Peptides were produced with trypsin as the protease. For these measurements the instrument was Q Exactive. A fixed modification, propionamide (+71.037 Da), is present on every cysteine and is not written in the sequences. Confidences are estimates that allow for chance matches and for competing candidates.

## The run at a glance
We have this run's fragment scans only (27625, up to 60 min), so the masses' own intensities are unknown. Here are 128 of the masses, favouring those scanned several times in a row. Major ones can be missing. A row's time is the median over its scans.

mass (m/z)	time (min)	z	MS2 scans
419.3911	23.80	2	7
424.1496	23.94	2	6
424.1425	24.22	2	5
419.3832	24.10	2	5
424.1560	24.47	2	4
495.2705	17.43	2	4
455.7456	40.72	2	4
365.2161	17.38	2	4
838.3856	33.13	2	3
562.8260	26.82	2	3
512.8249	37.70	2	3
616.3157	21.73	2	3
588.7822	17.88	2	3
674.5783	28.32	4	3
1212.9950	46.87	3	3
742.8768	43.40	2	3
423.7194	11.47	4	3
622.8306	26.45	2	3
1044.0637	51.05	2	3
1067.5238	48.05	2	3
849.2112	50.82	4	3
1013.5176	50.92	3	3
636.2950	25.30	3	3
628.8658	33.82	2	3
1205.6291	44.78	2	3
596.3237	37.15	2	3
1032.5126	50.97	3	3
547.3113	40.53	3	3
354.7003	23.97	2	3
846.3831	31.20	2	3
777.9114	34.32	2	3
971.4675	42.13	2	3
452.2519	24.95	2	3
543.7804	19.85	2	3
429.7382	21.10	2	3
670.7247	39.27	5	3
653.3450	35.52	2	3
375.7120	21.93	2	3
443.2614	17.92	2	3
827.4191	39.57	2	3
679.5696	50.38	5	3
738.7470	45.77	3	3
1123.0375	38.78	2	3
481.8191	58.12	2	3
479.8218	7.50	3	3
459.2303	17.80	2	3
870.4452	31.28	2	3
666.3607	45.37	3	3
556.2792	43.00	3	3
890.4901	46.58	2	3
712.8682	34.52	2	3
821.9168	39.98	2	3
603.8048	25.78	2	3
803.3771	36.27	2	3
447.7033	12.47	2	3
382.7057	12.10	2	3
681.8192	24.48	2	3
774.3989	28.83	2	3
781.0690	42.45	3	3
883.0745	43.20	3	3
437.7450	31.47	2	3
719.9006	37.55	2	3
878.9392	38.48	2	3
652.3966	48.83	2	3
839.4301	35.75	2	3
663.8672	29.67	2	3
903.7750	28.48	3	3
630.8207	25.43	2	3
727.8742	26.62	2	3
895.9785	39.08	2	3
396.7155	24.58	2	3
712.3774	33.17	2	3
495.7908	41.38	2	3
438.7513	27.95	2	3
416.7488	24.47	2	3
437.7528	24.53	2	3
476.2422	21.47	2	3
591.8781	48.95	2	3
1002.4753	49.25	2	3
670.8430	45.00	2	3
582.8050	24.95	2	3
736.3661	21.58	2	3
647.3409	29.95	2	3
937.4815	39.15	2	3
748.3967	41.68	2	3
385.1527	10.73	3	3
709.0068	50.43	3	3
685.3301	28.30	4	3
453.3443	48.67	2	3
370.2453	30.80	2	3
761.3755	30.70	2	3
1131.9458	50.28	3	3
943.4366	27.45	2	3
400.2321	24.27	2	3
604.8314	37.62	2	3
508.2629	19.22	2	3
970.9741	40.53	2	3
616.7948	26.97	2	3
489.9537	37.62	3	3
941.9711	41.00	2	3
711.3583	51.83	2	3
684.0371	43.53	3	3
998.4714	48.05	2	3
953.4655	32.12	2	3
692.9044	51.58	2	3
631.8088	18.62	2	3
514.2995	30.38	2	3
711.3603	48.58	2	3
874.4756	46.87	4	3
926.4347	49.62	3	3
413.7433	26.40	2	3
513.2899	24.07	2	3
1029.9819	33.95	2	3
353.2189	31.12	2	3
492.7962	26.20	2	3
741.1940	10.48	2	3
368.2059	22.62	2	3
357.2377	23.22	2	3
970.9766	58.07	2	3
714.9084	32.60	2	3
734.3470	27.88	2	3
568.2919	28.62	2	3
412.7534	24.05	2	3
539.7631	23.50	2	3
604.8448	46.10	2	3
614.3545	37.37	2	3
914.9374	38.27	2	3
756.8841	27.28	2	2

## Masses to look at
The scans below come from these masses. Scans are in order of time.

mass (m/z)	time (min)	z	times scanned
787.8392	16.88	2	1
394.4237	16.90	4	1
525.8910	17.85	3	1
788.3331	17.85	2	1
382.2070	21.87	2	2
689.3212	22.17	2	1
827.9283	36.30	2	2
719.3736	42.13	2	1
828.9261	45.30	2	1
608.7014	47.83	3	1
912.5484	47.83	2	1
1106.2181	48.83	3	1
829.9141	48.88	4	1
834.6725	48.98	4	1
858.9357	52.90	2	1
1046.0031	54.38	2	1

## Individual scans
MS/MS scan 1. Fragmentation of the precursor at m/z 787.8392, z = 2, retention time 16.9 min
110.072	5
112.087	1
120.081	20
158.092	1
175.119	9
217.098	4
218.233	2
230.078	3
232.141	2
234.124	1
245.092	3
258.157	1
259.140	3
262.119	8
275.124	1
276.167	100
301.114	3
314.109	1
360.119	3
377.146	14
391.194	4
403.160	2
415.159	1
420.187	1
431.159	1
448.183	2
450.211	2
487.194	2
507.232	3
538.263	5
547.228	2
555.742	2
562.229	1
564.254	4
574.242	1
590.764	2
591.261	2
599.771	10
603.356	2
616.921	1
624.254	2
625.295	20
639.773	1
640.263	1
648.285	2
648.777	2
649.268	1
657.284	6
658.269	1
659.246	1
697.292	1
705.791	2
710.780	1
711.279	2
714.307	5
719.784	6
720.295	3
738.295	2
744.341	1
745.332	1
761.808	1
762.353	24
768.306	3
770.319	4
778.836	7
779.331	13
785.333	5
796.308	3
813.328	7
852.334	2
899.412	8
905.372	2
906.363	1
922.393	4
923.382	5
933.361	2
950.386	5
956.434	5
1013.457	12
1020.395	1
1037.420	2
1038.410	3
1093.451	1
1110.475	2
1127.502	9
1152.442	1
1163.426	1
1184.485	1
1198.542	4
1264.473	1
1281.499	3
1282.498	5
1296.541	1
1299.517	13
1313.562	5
Sequence: FNDANGGHHSFDTR
Confidence: confident
Next best: none close
Peak annotations: [(110.072, "imm. H"), (112.087, "imm. R-NH3"), (120.081, "imm. F"), (158.092, "y1-NH3"), (175.119, "y1"), (230.078, "internal ND"), (234.124, "a2"), (245.092, "b2-NH3"), (258.157, "y2-H2O"), (259.140, "y2-NH3"), (262.119, "b2"), (275.124, "internal HH"), (276.167, "y2"), (301.114, "internal NDA"), (360.119, "b3-NH3"), (377.146, "b3"), (391.194, "y3"), (415.159, "internal NDAN"), (420.187, "a4"), (431.159, "b4-NH3"), (448.183, "b4"), (450.211, "y7^2"), (487.194, "internal HSFD"), (507.232, "y9^2"), (538.263, "y4"), (555.742, "y10-NH3^2"), (562.229, "b5"), (564.254, "y10^2"), (590.764, "y11-H2O^2"), (591.261, "y11-NH3^2"), (599.771, "y11^2"), (625.295, "y5"), (648.285, "y12-H2O^2"), (648.777, "y12-NH3^2"), (657.284, "y12^2"), (659.246, "b7-NH3"), (705.791, "y13-NH3^2"), (714.307, "y13^2"), (744.341, "y6-H2O"), (745.332, "y6-NH3"), (762.353, "y6"), (778.836, "precursor-H2O^2"), (779.331, "precursor-NH3^2"), (785.333, "a8"), (796.308, "b8-NH3"), (813.328, "b8"), (899.412, "y7"), (922.393, "a9"), (933.361, "b9-NH3"), (950.386, "b9"), (956.434, "y8"), (1013.457, "y9"), (1020.395, "b10-NH3"), (1037.420, "b10"), (1110.475, "y10-NH3"), (1127.502, "y10"), (1184.485, "b11"), (1198.542, "y11"), (1281.499, "b12-H2O"), (1282.498, "b12-NH3"), (1296.541, "y12-NH3"), (1299.517, "b12"), (1313.562, "y12")]

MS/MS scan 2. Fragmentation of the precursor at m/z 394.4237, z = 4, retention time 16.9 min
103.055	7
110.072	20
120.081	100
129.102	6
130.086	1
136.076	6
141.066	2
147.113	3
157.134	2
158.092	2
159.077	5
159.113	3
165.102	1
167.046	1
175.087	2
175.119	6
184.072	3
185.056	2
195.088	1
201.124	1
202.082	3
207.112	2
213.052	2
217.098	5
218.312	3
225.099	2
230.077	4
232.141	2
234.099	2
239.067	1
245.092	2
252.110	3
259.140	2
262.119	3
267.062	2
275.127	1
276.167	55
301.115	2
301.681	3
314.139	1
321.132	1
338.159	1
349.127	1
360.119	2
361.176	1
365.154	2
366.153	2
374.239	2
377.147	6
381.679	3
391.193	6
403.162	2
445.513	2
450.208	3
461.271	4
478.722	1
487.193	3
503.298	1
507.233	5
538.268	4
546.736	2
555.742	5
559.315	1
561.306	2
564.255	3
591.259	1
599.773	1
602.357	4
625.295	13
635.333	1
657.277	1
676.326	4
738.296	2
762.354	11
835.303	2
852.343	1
The same neutral mass as scan 1, in a different charge state and at about the same time. Shared peaks include scan 1's y4, y5, y6, y7^2, y9^2, y10^2, y11^2 and y12^2.
Sequence: FNDANGGHHSFDTR
Confidence: confident
Next best: none close
Peak annotations: [(110.072, "imm. H"), (120.081, "imm. F"), (158.092, "y1-NH3"), (175.119, "y1"), (195.088, "internal GH"), (202.082, "internal ND-CO"), (225.099, "internal HS"), (230.077, "internal ND"), (245.092, "b2-NH3"), (252.110, "internal GGH"), (259.140, "y2-NH3"), (262.119, "b2"), (275.127, "internal HH"), (276.167, "y2"), (301.115, "internal NDA"), (360.119, "b3-NH3"), (366.153, "internal NGGH"), (377.147, "b3"), (381.679, "y6^2"), (391.193, "y3"), (450.208, "y7^2"), (478.722, "y8^2"), (487.193, "internal HSFD"), (507.233, "y9^2"), (538.268, "y4"), (555.742, "y10-NH3^2"), (564.255, "y10^2"), (591.259, "y11-NH3^2"), (599.773, "y11^2"), (625.295, "y5"), (657.277, "y12^2"), (762.354, "y6")]

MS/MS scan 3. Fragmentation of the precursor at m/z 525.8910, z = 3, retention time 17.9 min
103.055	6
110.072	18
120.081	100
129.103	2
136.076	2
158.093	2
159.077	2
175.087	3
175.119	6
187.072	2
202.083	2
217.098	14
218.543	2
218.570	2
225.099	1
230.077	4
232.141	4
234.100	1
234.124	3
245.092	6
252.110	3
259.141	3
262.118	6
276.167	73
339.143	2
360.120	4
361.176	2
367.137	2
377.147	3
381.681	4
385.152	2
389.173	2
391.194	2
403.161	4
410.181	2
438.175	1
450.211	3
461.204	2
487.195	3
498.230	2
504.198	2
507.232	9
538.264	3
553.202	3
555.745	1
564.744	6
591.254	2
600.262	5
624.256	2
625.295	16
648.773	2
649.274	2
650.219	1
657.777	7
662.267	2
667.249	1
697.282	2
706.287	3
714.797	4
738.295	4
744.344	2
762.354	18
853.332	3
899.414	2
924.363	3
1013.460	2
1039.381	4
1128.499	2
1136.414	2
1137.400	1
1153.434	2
Compared with scan 2, the neutral mass is about 0.99 Da heavier. Shared peaks include that scan's y2, y3, y4, y5, y6, y6^2, y7^2 and y9^2. Moved by the same mass, divided by the ion's charge: scan 2's y10^2 to 564.744, y11^2 to 600.262, y12^2 to 657.777.
Sequence: FNDAN(deam)GGHHSFDTR
Confidence: confident
Next best: none close
Peak annotations: [(110.072, "imm. H"), (120.081, "imm. F"), (158.093, "y1-NH3"), (159.077, "internal DA-CO"), (175.119, "y1"), (187.072, "internal DA"), (202.083, "internal ND-CO"), (225.099, "internal HS"), (230.077, "internal ND"), (234.124, "a2"), (245.092, "b2-NH3"), (252.110, "internal GGH"), (259.141, "y2-NH3"), (262.118, "b2"), (276.167, "y2"), (360.120, "b3-NH3"), (367.137, "internal N(deam)GGH"), (377.147, "b3"), (381.681, "y6^2"), (391.194, "y3"), (450.211, "y7^2"), (487.195, "internal HSFD"), (498.230, "y9-H2O^2"), (507.232, "y9^2"), (538.264, "y4"), (555.745, "y10-H2O^2"), (564.744, "y10^2"), (591.254, "y11-H2O^2"), (600.262, "y11^2"), (625.295, "y5"), (648.773, "y12-H2O^2"), (649.274, "y12-H2O^2 iso1"), (657.777, "y12^2"), (706.287, "y13-NH3^2"), (714.797, "y13^2"), (744.344, "y6-H2O"), (762.354, "y6"), (899.414, "y7"), (1013.460, "y9")]

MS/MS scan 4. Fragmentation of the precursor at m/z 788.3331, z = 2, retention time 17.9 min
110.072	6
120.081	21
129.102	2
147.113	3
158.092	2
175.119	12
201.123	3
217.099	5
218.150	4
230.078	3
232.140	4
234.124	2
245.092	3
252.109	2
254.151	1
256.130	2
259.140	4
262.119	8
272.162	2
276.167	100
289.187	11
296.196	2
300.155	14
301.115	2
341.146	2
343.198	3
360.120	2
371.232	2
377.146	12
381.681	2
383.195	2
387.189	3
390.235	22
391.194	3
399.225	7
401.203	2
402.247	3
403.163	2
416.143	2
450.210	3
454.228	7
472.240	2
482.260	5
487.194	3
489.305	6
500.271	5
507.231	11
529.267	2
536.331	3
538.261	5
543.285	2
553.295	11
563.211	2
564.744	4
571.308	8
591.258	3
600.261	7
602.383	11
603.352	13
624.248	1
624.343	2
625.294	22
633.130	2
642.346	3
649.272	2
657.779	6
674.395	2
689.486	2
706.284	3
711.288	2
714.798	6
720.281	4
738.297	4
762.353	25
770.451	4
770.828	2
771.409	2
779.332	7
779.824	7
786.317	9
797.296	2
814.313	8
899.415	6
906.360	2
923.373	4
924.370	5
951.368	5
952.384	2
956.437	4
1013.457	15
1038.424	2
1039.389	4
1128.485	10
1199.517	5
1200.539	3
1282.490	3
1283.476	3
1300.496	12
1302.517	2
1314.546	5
The same neutral mass as scan 3, in a different charge state and at about the same time. The peaks in common include scan 3's y7, y7^2, y9, y9^2, y10^2, y11^2, y12^2 and y13^2.
Sequence: FNDAN(deam)GGHHSFDTR
Confidence: confident
Next best: none close
Peak annotations: [(110.072, "imm. H"), (120.081, "imm. F"), (158.092, "y1-NH3"), (175.119, "y1"), (230.078, "internal ND"), (234.124, "a2"), (245.092, "b2-NH3"), (252.109, "internal GGH"), (259.140, "y2-NH3"), (262.119, "b2"), (276.167, "y2"), (301.115, "internal NDA"), (360.120, "b3-NH3"), (377.146, "b3"), (391.194, "y3"), (416.143, "internal NDAN(deam)"), (450.210, "y7^2"), (487.194, "internal HSFD"), (507.231, "y9^2"), (538.261, "y4"), (563.211, "b5"), (564.744, "y10^2"), (591.258, "y11-H2O^2"), (600.261, "y11^2"), (625.294, "y5"), (657.779, "y12^2"), (706.284, "y13-NH3^2"), (714.798, "y13^2"), (762.353, "y6"), (779.332, "precursor-H2O^2"), (779.824, "precursor-NH3^2"), (786.317, "a8"), (814.313, "b8"), (899.415, "y7"), (923.373, "a9"), (951.368, "b9"), (956.437, "y8"), (1013.457, "y9"), (1128.485, "y10"), (1199.517, "y11"), (1282.490, "b12-H2O"), (1283.476, "b12-NH3"), (1300.496, "b12"), (1314.546, "y12")]

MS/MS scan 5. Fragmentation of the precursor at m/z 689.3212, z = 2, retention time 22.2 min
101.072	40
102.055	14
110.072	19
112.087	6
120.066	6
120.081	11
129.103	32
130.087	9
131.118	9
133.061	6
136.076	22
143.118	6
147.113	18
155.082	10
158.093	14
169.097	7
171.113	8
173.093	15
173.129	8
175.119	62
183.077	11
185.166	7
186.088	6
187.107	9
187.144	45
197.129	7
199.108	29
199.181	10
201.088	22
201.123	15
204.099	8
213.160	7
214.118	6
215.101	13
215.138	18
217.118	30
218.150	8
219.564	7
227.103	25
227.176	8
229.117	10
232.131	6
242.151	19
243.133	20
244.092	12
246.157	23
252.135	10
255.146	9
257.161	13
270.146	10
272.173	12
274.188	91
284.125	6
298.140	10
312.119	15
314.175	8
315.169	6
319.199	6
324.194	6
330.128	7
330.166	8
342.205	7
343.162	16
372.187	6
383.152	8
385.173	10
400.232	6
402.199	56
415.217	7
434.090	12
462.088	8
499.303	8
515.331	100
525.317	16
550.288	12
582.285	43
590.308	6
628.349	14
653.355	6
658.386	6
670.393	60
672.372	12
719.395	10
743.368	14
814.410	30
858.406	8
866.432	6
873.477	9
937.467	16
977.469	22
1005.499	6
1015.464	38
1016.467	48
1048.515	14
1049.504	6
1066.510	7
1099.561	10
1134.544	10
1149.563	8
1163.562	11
Sequence: EAEAYAN(deam)EVQPR
Confidence: confident
Next best: none close
Peak annotations: [(101.072, "imm. Q"), (102.055, "a1"), (112.087, "imm. R-NH3"), (136.076, "imm. Y"), (158.093, "y1-NH3"), (173.093, "a2"), (175.119, "y1"), (183.077, "b2-H2O"), (201.088, "b2"), (255.146, "y2-NH3"), (272.173, "y2"), (312.119, "b3-H2O"), (330.128, "b3"), (372.187, "y6^2"), (383.152, "b4-H2O"), (400.232, "y3"), (499.303, "y4"), (628.349, "y5"), (743.368, "y6"), (814.410, "y7"), (977.469, "y8"), (1048.515, "y9")]

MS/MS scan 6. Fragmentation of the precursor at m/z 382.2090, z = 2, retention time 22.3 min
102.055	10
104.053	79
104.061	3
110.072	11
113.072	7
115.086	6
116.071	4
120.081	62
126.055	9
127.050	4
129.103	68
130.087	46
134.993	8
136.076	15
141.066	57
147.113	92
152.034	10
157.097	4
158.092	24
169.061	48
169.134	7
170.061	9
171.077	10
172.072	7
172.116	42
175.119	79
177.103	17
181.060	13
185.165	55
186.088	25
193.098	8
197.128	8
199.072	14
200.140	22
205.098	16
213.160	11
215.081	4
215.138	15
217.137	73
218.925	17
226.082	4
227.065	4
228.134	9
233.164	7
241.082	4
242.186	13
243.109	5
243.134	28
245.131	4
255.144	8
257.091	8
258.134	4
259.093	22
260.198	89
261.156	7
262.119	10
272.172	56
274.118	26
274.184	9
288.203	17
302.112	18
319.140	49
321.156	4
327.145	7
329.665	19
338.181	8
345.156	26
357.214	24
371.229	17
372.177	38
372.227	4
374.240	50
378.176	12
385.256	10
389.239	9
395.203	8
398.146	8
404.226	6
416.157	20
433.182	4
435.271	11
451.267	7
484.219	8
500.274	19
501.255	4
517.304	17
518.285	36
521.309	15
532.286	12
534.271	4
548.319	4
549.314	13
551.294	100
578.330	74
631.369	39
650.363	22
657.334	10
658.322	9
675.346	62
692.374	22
Sequence: ANGFNLK
Confidence: fairly confident
Next best: none close
Peak annotations: [(120.081, "imm. F"), (129.103, "y1-H2O"), (130.087, "y1-NH3"), (147.113, "y1"), (158.092, "a2"), (169.061, "b2-NH3"), (186.088, "b2"), (226.082, "b3-NH3"), (242.186, "y2-H2O"), (243.109, "b3"), (260.198, "y2"), (261.156, "y4^2"), (319.140, "internal NGF"), (338.181, "y6-NH3^2"), (357.214, "y3-NH3"), (374.240, "y3"), (433.182, "internal NGFN"), (521.309, "y4"), (578.330, "y5"), (675.346, "y6-NH3"), (692.374, "y6")]

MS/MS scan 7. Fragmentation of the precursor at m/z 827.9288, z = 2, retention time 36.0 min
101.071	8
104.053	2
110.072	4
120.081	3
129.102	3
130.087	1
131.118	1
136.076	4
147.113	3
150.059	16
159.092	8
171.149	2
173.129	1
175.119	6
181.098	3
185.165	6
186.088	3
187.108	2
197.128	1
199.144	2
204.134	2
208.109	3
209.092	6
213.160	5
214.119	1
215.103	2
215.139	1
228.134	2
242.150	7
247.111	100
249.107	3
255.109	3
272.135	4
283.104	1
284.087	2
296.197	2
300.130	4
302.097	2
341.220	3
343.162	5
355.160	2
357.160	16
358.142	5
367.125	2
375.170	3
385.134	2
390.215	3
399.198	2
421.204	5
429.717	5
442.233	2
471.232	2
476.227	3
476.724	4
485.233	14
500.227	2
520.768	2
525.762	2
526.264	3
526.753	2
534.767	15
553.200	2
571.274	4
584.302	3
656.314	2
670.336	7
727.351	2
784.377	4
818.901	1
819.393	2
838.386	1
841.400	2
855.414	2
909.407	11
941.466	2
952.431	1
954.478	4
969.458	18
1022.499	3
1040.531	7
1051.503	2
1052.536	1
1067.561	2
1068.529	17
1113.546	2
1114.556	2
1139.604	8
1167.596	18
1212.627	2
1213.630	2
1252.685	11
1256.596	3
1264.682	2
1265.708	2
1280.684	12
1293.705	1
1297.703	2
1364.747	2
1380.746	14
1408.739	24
Sequence: not identified

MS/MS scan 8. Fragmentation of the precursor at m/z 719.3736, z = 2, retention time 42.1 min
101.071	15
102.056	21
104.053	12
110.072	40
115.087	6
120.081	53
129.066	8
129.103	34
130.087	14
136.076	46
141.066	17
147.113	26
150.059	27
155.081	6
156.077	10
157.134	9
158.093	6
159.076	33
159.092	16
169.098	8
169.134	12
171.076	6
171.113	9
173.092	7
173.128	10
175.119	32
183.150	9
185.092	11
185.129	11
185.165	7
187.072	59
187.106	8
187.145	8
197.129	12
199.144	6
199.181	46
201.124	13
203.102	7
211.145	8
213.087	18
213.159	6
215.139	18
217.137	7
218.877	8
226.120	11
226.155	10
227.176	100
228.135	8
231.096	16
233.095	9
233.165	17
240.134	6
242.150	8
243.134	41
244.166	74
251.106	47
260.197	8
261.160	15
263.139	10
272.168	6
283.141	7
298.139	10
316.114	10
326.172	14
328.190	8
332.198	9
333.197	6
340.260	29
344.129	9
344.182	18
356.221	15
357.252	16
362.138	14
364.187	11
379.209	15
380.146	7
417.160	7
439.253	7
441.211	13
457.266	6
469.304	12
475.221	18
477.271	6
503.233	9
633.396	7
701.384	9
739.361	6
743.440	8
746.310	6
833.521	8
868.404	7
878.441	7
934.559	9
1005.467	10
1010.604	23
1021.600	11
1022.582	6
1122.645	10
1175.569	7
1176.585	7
Sequence: GEETSTLSYLLPK
Confidence: fairly confident
Next best: none close
Peak annotations: [(102.056, "imm. E"), (129.103, "y1-H2O"), (130.087, "y1-NH3"), (136.076, "imm. Y"), (147.113, "y1"), (159.076, "a2"), (187.072, "b2"), (226.155, "y2-H2O"), (244.166, "y2"), (316.114, "b3"), (357.252, "y3"), (364.187, "internal LSY"), (417.160, "b4"), (477.271, "internal LSYL"), (633.396, "y5"), (833.521, "y7"), (934.559, "y8"), (1021.600, "y9"), (1122.645, "y10"), (1176.585, "b11-H2O")]

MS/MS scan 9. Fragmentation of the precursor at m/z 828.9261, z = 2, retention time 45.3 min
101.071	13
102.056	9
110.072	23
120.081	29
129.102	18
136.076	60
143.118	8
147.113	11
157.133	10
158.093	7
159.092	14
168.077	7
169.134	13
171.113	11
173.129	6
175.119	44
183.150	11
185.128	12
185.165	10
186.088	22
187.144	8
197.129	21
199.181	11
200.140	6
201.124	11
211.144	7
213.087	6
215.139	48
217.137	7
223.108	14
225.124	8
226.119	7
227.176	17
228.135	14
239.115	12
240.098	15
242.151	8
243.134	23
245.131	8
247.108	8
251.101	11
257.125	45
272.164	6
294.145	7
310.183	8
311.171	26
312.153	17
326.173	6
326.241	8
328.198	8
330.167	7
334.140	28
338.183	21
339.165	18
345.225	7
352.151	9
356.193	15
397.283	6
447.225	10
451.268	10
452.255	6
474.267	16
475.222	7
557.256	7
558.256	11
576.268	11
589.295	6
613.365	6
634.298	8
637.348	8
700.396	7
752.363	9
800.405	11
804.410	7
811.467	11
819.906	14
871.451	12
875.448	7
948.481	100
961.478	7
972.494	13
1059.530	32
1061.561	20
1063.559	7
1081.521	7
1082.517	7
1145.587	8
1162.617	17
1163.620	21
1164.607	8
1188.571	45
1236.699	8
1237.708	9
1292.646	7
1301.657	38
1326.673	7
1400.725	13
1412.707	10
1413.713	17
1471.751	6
Sequence: QGAVIESTAYWLYR
Confidence: confident
Next best: none close
Peak annotations: [(101.071, "a1"), (102.056, "imm. E"), (136.076, "imm. Y"), (158.093, "a2"), (159.092, "imm. W"), (168.077, "b2-H2O"), (175.119, "y1"), (186.088, "b2"), (228.135, "internal GAV"), (239.115, "b3-H2O"), (240.098, "b3-NH3"), (257.125, "b3"), (328.198, "a4"), (330.167, "internal IES"), (338.183, "y2"), (339.165, "b4-NH3"), (356.193, "b4"), (451.268, "y3"), (452.255, "b5-NH3"), (637.348, "y4"), (800.405, "y5"), (871.451, "y6"), (972.494, "y7"), (1059.530, "y8"), (1188.571, "y9"), (1301.657, "y10"), (1400.725, "y11"), (1471.751, "y12")]

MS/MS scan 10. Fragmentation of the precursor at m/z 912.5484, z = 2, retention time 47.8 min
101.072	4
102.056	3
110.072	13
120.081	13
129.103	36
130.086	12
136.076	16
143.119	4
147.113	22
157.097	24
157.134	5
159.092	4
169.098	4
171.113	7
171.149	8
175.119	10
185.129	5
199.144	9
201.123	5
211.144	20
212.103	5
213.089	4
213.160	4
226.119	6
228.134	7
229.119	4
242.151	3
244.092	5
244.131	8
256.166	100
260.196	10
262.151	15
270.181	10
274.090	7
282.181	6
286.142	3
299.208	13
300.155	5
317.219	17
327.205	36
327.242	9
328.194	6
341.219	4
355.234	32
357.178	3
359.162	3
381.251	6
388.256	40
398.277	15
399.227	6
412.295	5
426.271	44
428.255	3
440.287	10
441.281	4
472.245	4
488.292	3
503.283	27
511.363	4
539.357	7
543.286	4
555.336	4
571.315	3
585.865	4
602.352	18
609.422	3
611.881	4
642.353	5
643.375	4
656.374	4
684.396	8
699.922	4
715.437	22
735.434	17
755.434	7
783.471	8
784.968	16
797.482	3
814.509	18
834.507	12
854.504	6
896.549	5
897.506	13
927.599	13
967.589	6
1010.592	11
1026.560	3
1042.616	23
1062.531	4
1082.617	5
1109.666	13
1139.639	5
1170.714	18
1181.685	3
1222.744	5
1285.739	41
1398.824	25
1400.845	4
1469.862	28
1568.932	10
Sequence: GVVVAIDKDIVLVDAGLK
Confidence: confident
Next best: none close
Peak annotations: [(129.103, "a2"), (130.086, "y1-NH3"), (143.119, "internal VA-CO"), (147.113, "y1"), (157.097, "b2"), (157.134, "internal AI-CO"), (171.113, "internal VA"), (171.149, "internal VV-CO"), (185.129, "internal AI"), (199.144, "internal VV"), (201.123, "internal ID-CO"), (213.160, "internal IV"), (229.119, "internal ID"), (242.151, "internal AGL"), (244.092, "internal DAG"), (244.131, "internal DK"), (256.166, "b3"), (260.196, "y2"), (270.181, "internal VVA"), (286.142, "internal VDA"), (299.208, "y3-H2O"), (300.155, "internal AID"), (317.219, "y3"), (327.242, "a4"), (355.234, "b4"), (357.178, "internal DAGL"), (388.256, "y4"), (398.277, "a5"), (399.227, "internal VAID"), (426.271, "b5"), (472.245, "internal IDKD"), (503.283, "y5"), (511.363, "a6"), (539.357, "b6"), (555.336, "b11^2"), (585.865, "y11^2"), (602.352, "y6"), (611.881, "b12^2"), (643.375, "y12^2"), (699.922, "y13^2"), (715.437, "y7"), (735.434, "y14^2"), (784.968, "y15^2"), (797.482, "y8-NH3"), (814.509, "y8"), (834.507, "y16^2"), (897.506, "b9"), (927.599, "y9"), (1010.592, "b10"), (1042.616, "y10"), (1109.666, "b11"), (1170.714, "y11"), (1222.744, "b12"), (1285.739, "y12"), (1398.824, "y13"), (1469.862, "y14"), (1568.932, "y15")]

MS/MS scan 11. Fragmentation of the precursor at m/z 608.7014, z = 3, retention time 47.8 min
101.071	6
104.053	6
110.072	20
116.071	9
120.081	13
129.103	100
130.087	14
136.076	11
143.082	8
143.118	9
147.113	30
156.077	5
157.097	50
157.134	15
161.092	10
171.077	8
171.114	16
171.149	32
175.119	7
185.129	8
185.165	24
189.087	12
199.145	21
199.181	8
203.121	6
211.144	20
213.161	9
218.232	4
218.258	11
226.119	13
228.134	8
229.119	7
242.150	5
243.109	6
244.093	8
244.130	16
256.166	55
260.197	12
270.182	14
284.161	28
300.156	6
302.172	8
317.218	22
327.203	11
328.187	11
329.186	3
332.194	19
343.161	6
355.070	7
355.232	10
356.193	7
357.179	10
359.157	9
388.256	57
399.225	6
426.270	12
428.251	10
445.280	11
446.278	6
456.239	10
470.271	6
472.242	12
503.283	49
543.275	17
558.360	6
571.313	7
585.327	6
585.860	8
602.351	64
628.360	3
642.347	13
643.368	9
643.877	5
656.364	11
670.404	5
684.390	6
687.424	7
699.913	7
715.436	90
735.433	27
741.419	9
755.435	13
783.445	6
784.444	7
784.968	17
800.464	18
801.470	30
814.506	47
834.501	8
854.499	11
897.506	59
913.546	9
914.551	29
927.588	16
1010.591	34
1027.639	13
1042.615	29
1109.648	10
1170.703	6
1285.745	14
The same neutral mass as scan 10, at another charge and at about the same time. The peaks in common include scan 10's y11, y11^2, y12, y12^2, y13^2, y14^2, y15^2 and y16^2.
Sequence: GVVVAIDKDIVLVDAGLK
Confidence: confident
Next best: none close
Peak annotations: [(129.103, "a2"), (130.087, "y1-NH3"), (143.118, "internal VA-CO"), (147.113, "y1"), (157.097, "b2"), (157.134, "internal AI-CO"), (171.114, "internal VA"), (171.149, "internal VV-CO"), (185.129, "internal AI"), (185.165, "internal IV-CO"), (199.145, "internal VV"), (213.161, "internal IV"), (229.119, "internal ID"), (242.150, "internal AGL"), (244.093, "internal DAG"), (244.130, "internal DK"), (256.166, "b3"), (260.197, "y2"), (270.182, "internal VVA"), (300.156, "internal AID"), (317.218, "y3"), (328.187, "internal DIV"), (343.161, "internal VDAG"), (355.232, "b4"), (357.179, "internal DAGL"), (359.157, "internal DKD"), (388.256, "y4"), (399.225, "internal VAID"), (426.270, "b5"), (428.251, "internal AIDK"), (472.242, "internal IDKD"), (503.283, "y5"), (585.327, "y6-NH3"), (585.860, "y11^2"), (602.351, "y6"), (643.368, "y12^2"), (699.913, "y13^2"), (715.436, "y7"), (735.433, "y14^2"), (784.968, "y15^2"), (814.506, "y8"), (834.501, "y16^2"), (897.506, "b9"), (927.588, "y9"), (1010.591, "b10"), (1042.615, "y10"), (1109.648, "b11"), (1170.703, "y11"), (1285.745, "y12")]
Looks chimeric with: STLLNQLLGQK/2 at m/z 607.86, with b2 189.087, b3 302.172, y3 332.194, y4 445.280, y5 558.360, y7 800.464, y8 913.546

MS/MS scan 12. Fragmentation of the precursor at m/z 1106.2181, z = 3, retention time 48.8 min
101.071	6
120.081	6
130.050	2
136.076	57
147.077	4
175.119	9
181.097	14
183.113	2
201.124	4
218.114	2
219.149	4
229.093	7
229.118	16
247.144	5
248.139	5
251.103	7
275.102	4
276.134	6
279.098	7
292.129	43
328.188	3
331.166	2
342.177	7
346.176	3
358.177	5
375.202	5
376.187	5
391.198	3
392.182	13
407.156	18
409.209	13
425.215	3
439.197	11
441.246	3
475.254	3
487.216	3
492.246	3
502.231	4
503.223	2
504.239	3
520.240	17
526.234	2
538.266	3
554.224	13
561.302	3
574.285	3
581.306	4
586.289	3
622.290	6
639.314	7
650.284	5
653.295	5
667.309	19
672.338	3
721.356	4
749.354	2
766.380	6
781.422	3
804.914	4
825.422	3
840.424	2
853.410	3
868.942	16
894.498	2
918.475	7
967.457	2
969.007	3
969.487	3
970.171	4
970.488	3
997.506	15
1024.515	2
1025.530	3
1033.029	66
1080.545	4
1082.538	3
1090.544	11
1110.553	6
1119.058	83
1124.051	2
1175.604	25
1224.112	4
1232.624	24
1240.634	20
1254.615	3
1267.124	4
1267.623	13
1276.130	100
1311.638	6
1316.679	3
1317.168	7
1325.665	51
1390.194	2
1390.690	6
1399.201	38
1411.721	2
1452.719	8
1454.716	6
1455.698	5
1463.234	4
Sequence: LDYQFVSNIGDAGTVGARPDNTMLSLGVSYR
Confidence: confident
Next best: none close
Peak annotations: [(101.071, "imm. Q"), (120.081, "imm. F"), (136.076, "imm. Y"), (175.119, "y1"), (201.124, "a2"), (219.149, "internal FV-CO"), (229.118, "b2"), (247.144, "internal FV"), (248.139, "internal QF-CO"), (251.103, "internal SY"), (276.134, "internal QF"), (279.098, "internal DY"), (292.129, "internal YQ"), (375.202, "internal QFV"), (392.182, "b3"), (407.156, "internal DYQ"), (425.215, "y3"), (439.197, "internal YQF"), (492.246, "a4"), (502.231, "b4-H2O"), (520.240, "b4"), (538.266, "internal YQFV"), (554.224, "internal DYQF"), (581.306, "y5"), (639.314, "a5"), (650.284, "b5-NH3"), (667.309, "b5"), (749.354, "b6-NH3"), (766.380, "b6"), (781.422, "y7"), (804.914, "y14^2"), (840.424, "y15^2"), (853.410, "b7"), (868.942, "y16^2"), (894.498, "y8"), (918.475, "y17^2"), (967.457, "b8"), (969.007, "y18^2"), (997.506, "y19^2"), (1024.515, "y20-NH3^2"), (1033.029, "y20^2"), (1080.545, "b9"), (1090.544, "y21^2"), (1110.553, "y22-NH3^2"), (1119.058, "y22^2"), (1175.604, "y23^2"), (1224.112, "y24-NH3^2"), (1232.624, "y24^2"), (1240.634, "y11"), (1267.124, "y25-H2O^2"), (1267.623, "y25-NH3^2"), (1276.130, "y25^2"), (1317.168, "y26-NH3^2"), (1325.665, "y26^2"), (1390.194, "y27-H2O^2"), (1390.690, "y27-NH3^2"), (1399.201, "y27^2"), (1452.719, "y13"), (1454.716, "y28-NH3^2"), (1463.234, "y28^2")]

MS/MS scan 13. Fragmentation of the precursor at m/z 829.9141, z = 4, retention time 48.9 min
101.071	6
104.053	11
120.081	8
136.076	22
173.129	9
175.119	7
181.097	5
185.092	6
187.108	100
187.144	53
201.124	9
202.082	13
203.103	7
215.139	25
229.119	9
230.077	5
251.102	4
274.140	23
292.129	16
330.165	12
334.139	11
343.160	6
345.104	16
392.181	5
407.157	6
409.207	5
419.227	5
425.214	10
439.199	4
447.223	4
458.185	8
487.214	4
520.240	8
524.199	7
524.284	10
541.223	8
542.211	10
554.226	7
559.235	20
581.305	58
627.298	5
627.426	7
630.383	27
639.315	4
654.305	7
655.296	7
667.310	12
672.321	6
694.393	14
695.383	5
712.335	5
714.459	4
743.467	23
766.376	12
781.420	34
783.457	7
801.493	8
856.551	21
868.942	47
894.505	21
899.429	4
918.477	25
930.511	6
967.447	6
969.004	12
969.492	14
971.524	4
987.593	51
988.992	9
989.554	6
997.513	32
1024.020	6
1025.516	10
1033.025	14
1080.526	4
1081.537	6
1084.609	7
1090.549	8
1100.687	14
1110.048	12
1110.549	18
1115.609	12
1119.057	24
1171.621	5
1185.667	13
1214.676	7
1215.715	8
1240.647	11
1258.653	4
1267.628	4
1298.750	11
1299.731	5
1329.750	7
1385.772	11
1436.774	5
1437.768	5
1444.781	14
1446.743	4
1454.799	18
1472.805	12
The same neutral mass as scan 12, in a different charge state and at about the same time. The peaks in common include that scan's y11, y16^2, y17^2, y18^2, y19^2, y20^2, y21^2 and y22^2.
Sequence: LDYQFVSNIGDAGTVGARPDNTMLSLGVSYR
Confidence: confident
Next best: none close
Peak annotations: [(101.071, "imm. Q"), (104.053, "imm. M"), (120.081, "imm. F"), (136.076, "imm. Y"), (175.119, "y1"), (201.124, "a2"), (229.119, "b2"), (392.181, "b3"), (407.157, "internal DYQ"), (425.214, "y3"), (439.199, "internal YQF"), (520.240, "b4"), (524.284, "y4"), (554.226, "internal DYQF"), (581.305, "y5"), (639.315, "a5"), (667.310, "b5"), (694.393, "y6"), (766.376, "b6"), (781.420, "y7"), (868.942, "y16^2"), (894.505, "y8"), (918.477, "y17^2"), (967.447, "b8"), (969.004, "y18^2"), (988.992, "y19-NH3^2"), (997.513, "y19^2"), (1024.020, "y20-H2O^2"), (1033.025, "y20^2"), (1080.526, "b9"), (1081.537, "y21-H2O^2"), (1090.549, "y21^2"), (1110.048, "y22-H2O^2"), (1110.549, "y22-NH3^2"), (1119.057, "y22^2"), (1240.647, "y11"), (1267.628, "y25-NH3^2")]

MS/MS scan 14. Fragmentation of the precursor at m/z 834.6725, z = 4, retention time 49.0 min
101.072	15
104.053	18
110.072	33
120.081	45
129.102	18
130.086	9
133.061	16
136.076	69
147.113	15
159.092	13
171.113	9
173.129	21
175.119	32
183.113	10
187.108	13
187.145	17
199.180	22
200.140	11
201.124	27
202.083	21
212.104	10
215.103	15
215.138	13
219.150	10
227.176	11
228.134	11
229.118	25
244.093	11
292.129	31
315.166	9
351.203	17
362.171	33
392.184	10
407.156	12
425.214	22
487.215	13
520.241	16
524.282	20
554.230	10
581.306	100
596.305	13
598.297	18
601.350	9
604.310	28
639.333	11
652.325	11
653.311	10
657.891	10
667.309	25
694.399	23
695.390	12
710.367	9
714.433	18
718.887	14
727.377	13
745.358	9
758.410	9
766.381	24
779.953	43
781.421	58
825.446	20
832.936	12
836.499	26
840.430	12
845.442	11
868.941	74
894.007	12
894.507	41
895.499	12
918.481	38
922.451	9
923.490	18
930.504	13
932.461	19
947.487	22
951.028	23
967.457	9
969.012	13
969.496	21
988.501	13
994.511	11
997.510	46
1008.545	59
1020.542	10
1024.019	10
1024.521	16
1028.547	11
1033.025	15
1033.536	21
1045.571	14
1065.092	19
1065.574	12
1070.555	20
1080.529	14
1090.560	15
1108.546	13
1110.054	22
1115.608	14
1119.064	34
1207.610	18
Sequence: LDYQFVSNIGDAGTVGARPDNTM(ox)LSLGVSYR with an M+3 precursor
Confidence: fairly confident
Next best: LDYQFVSNIGDAGTVGARPDN(deam)TM(ox)LSLGVSYR with an M+2 precursor, doubtful
A deamidated peptide is hard to tell from a heavier isotope of the unmodified one.
Peak annotations (top candidate): [(101.072, "imm. Q"), (104.053, "imm. M"), (120.081, "imm. F"), (136.076, "imm. Y"), (175.119, "y1"), (201.124, "a2"), (228.134, "internal VGA"), (229.118, "b2"), (244.093, "internal GDA"), (315.166, "internal SNI"), (392.184, "b3"), (407.156, "internal DYQ"), (425.214, "y3"), (520.241, "b4"), (524.282, "y4"), (581.306, "y5"), (667.309, "b5"), (766.381, "b6"), (781.421, "y7"), (894.507, "y8"), (967.457, "b8"), (1024.521, "y9-NH3"), (1080.529, "b9")]

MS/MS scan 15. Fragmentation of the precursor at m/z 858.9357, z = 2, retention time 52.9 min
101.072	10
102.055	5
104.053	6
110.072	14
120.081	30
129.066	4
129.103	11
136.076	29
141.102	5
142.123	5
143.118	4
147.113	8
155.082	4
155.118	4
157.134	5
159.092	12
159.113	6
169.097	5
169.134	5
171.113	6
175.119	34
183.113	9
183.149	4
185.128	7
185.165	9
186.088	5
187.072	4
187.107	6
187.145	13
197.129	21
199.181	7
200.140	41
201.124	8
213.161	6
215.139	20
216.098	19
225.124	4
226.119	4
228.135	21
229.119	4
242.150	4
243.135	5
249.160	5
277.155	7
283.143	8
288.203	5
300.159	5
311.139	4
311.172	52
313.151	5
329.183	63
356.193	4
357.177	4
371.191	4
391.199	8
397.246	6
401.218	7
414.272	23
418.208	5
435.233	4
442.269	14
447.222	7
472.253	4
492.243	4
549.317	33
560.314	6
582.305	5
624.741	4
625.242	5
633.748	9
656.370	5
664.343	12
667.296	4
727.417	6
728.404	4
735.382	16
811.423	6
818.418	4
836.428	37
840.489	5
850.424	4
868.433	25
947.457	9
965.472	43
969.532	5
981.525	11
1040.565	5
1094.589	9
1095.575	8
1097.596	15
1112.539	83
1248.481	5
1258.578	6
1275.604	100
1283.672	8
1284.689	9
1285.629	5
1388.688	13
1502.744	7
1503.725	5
Sequence: LTNIYFETADNFLR
Confidence: confident
Next best: none close
Peak annotations: [(102.055, "imm. E"), (120.081, "imm. F"), (136.076, "imm. Y"), (175.119, "y1"), (187.072, "internal AD"), (187.145, "a2"), (197.129, "b2-H2O"), (200.140, "internal NI-CO"), (215.139, "b2"), (216.098, "internal TN"), (228.135, "internal NI"), (249.160, "internal IY-CO"), (277.155, "internal IY"), (283.143, "internal YF-CO"), (288.203, "y2"), (311.139, "internal YF"), (311.172, "b3-H2O"), (329.183, "b3"), (391.199, "internal NIY"), (414.272, "a4"), (442.269, "b4"), (492.243, "internal TNIY"), (549.317, "y4"), (664.343, "y5"), (735.382, "y6"), (818.418, "y7-H2O"), (836.428, "y7"), (850.424, "precursor-NH3^2"), (947.457, "y8-H2O"), (965.472, "y8"), (1112.539, "y9"), (1258.578, "y10-NH3"), (1275.604, "y10"), (1388.688, "y11"), (1502.744, "y12")]

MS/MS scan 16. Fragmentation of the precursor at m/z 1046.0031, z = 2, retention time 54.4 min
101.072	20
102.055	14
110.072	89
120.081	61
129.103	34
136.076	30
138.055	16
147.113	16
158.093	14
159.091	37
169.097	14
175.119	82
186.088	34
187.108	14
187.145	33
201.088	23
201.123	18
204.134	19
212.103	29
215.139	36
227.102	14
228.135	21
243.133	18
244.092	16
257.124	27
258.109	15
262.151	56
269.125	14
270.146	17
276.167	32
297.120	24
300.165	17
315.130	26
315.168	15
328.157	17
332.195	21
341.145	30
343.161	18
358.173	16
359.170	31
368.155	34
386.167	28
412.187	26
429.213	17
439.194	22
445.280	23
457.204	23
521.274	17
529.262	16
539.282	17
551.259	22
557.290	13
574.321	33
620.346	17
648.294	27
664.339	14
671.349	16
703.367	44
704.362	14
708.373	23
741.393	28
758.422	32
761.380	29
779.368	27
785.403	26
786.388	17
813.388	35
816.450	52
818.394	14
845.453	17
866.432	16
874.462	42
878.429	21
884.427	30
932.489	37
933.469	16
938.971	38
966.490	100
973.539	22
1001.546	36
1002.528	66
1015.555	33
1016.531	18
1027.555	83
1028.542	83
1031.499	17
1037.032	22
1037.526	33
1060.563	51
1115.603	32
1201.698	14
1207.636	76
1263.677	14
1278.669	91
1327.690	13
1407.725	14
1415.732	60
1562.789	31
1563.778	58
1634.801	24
Sequence: AEGGAAAGDEFLWLEELQGK
Confidence: confident
Next best: none close
Peak annotations: [(101.072, "imm. Q"), (102.055, "imm. E"), (120.081, "imm. F"), (129.103, "y1-H2O"), (147.113, "y1"), (159.091, "imm. W"), (186.088, "internal GGA"), (187.108, "y2-NH3"), (201.088, "b2"), (204.134, "y2"), (244.092, "internal EGG"), (257.124, "internal GGAA"), (258.109, "b3"), (297.120, "b4-H2O"), (315.130, "b4"), (315.168, "y3-NH3"), (332.195, "y3"), (358.173, "a5"), (368.155, "b5-H2O"), (386.167, "b5"), (429.213, "a6"), (439.194, "b6-H2O"), (445.280, "y4"), (457.204, "b6"), (557.290, "y5-NH3"), (574.321, "y5"), (703.367, "y6"), (816.450, "y7"), (1002.528, "y8"), (1115.603, "y9"), (1563.778, "y13"), (1634.801, "y14")]

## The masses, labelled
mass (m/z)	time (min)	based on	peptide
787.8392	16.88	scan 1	FNDANGGHHSFDTR
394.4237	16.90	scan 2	FNDANGGHHSFDTR
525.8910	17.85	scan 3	FNDAN(deam)GGHHSFDTR
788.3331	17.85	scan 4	FNDAN(deam)GGHHSFDTR
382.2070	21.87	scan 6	ANGFNLK
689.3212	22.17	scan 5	EAEAYAN(deam)EVQPR
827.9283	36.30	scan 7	unassigned
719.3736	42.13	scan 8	GEETSTLSYLLPK
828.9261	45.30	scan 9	QGAVIESTAYWLYR
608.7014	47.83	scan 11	GVVVAIDKDIVLVDAGLK
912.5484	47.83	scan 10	GVVVAIDKDIVLVDAGLK
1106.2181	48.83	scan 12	LDYQFVSNIGDAGTVGARPDNTMLSLGVSYR
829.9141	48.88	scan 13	LDYQFVSNIGDAGTVGARPDNTMLSLGVSYR
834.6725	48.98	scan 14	LDYQFVSNIGDAGTVGARPDNTM(ox)LSLGVSYR with an M+3 precursor
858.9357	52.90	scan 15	LTNIYFETADNFLR
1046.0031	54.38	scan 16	AEGGAAAGDEFLWLEELQGK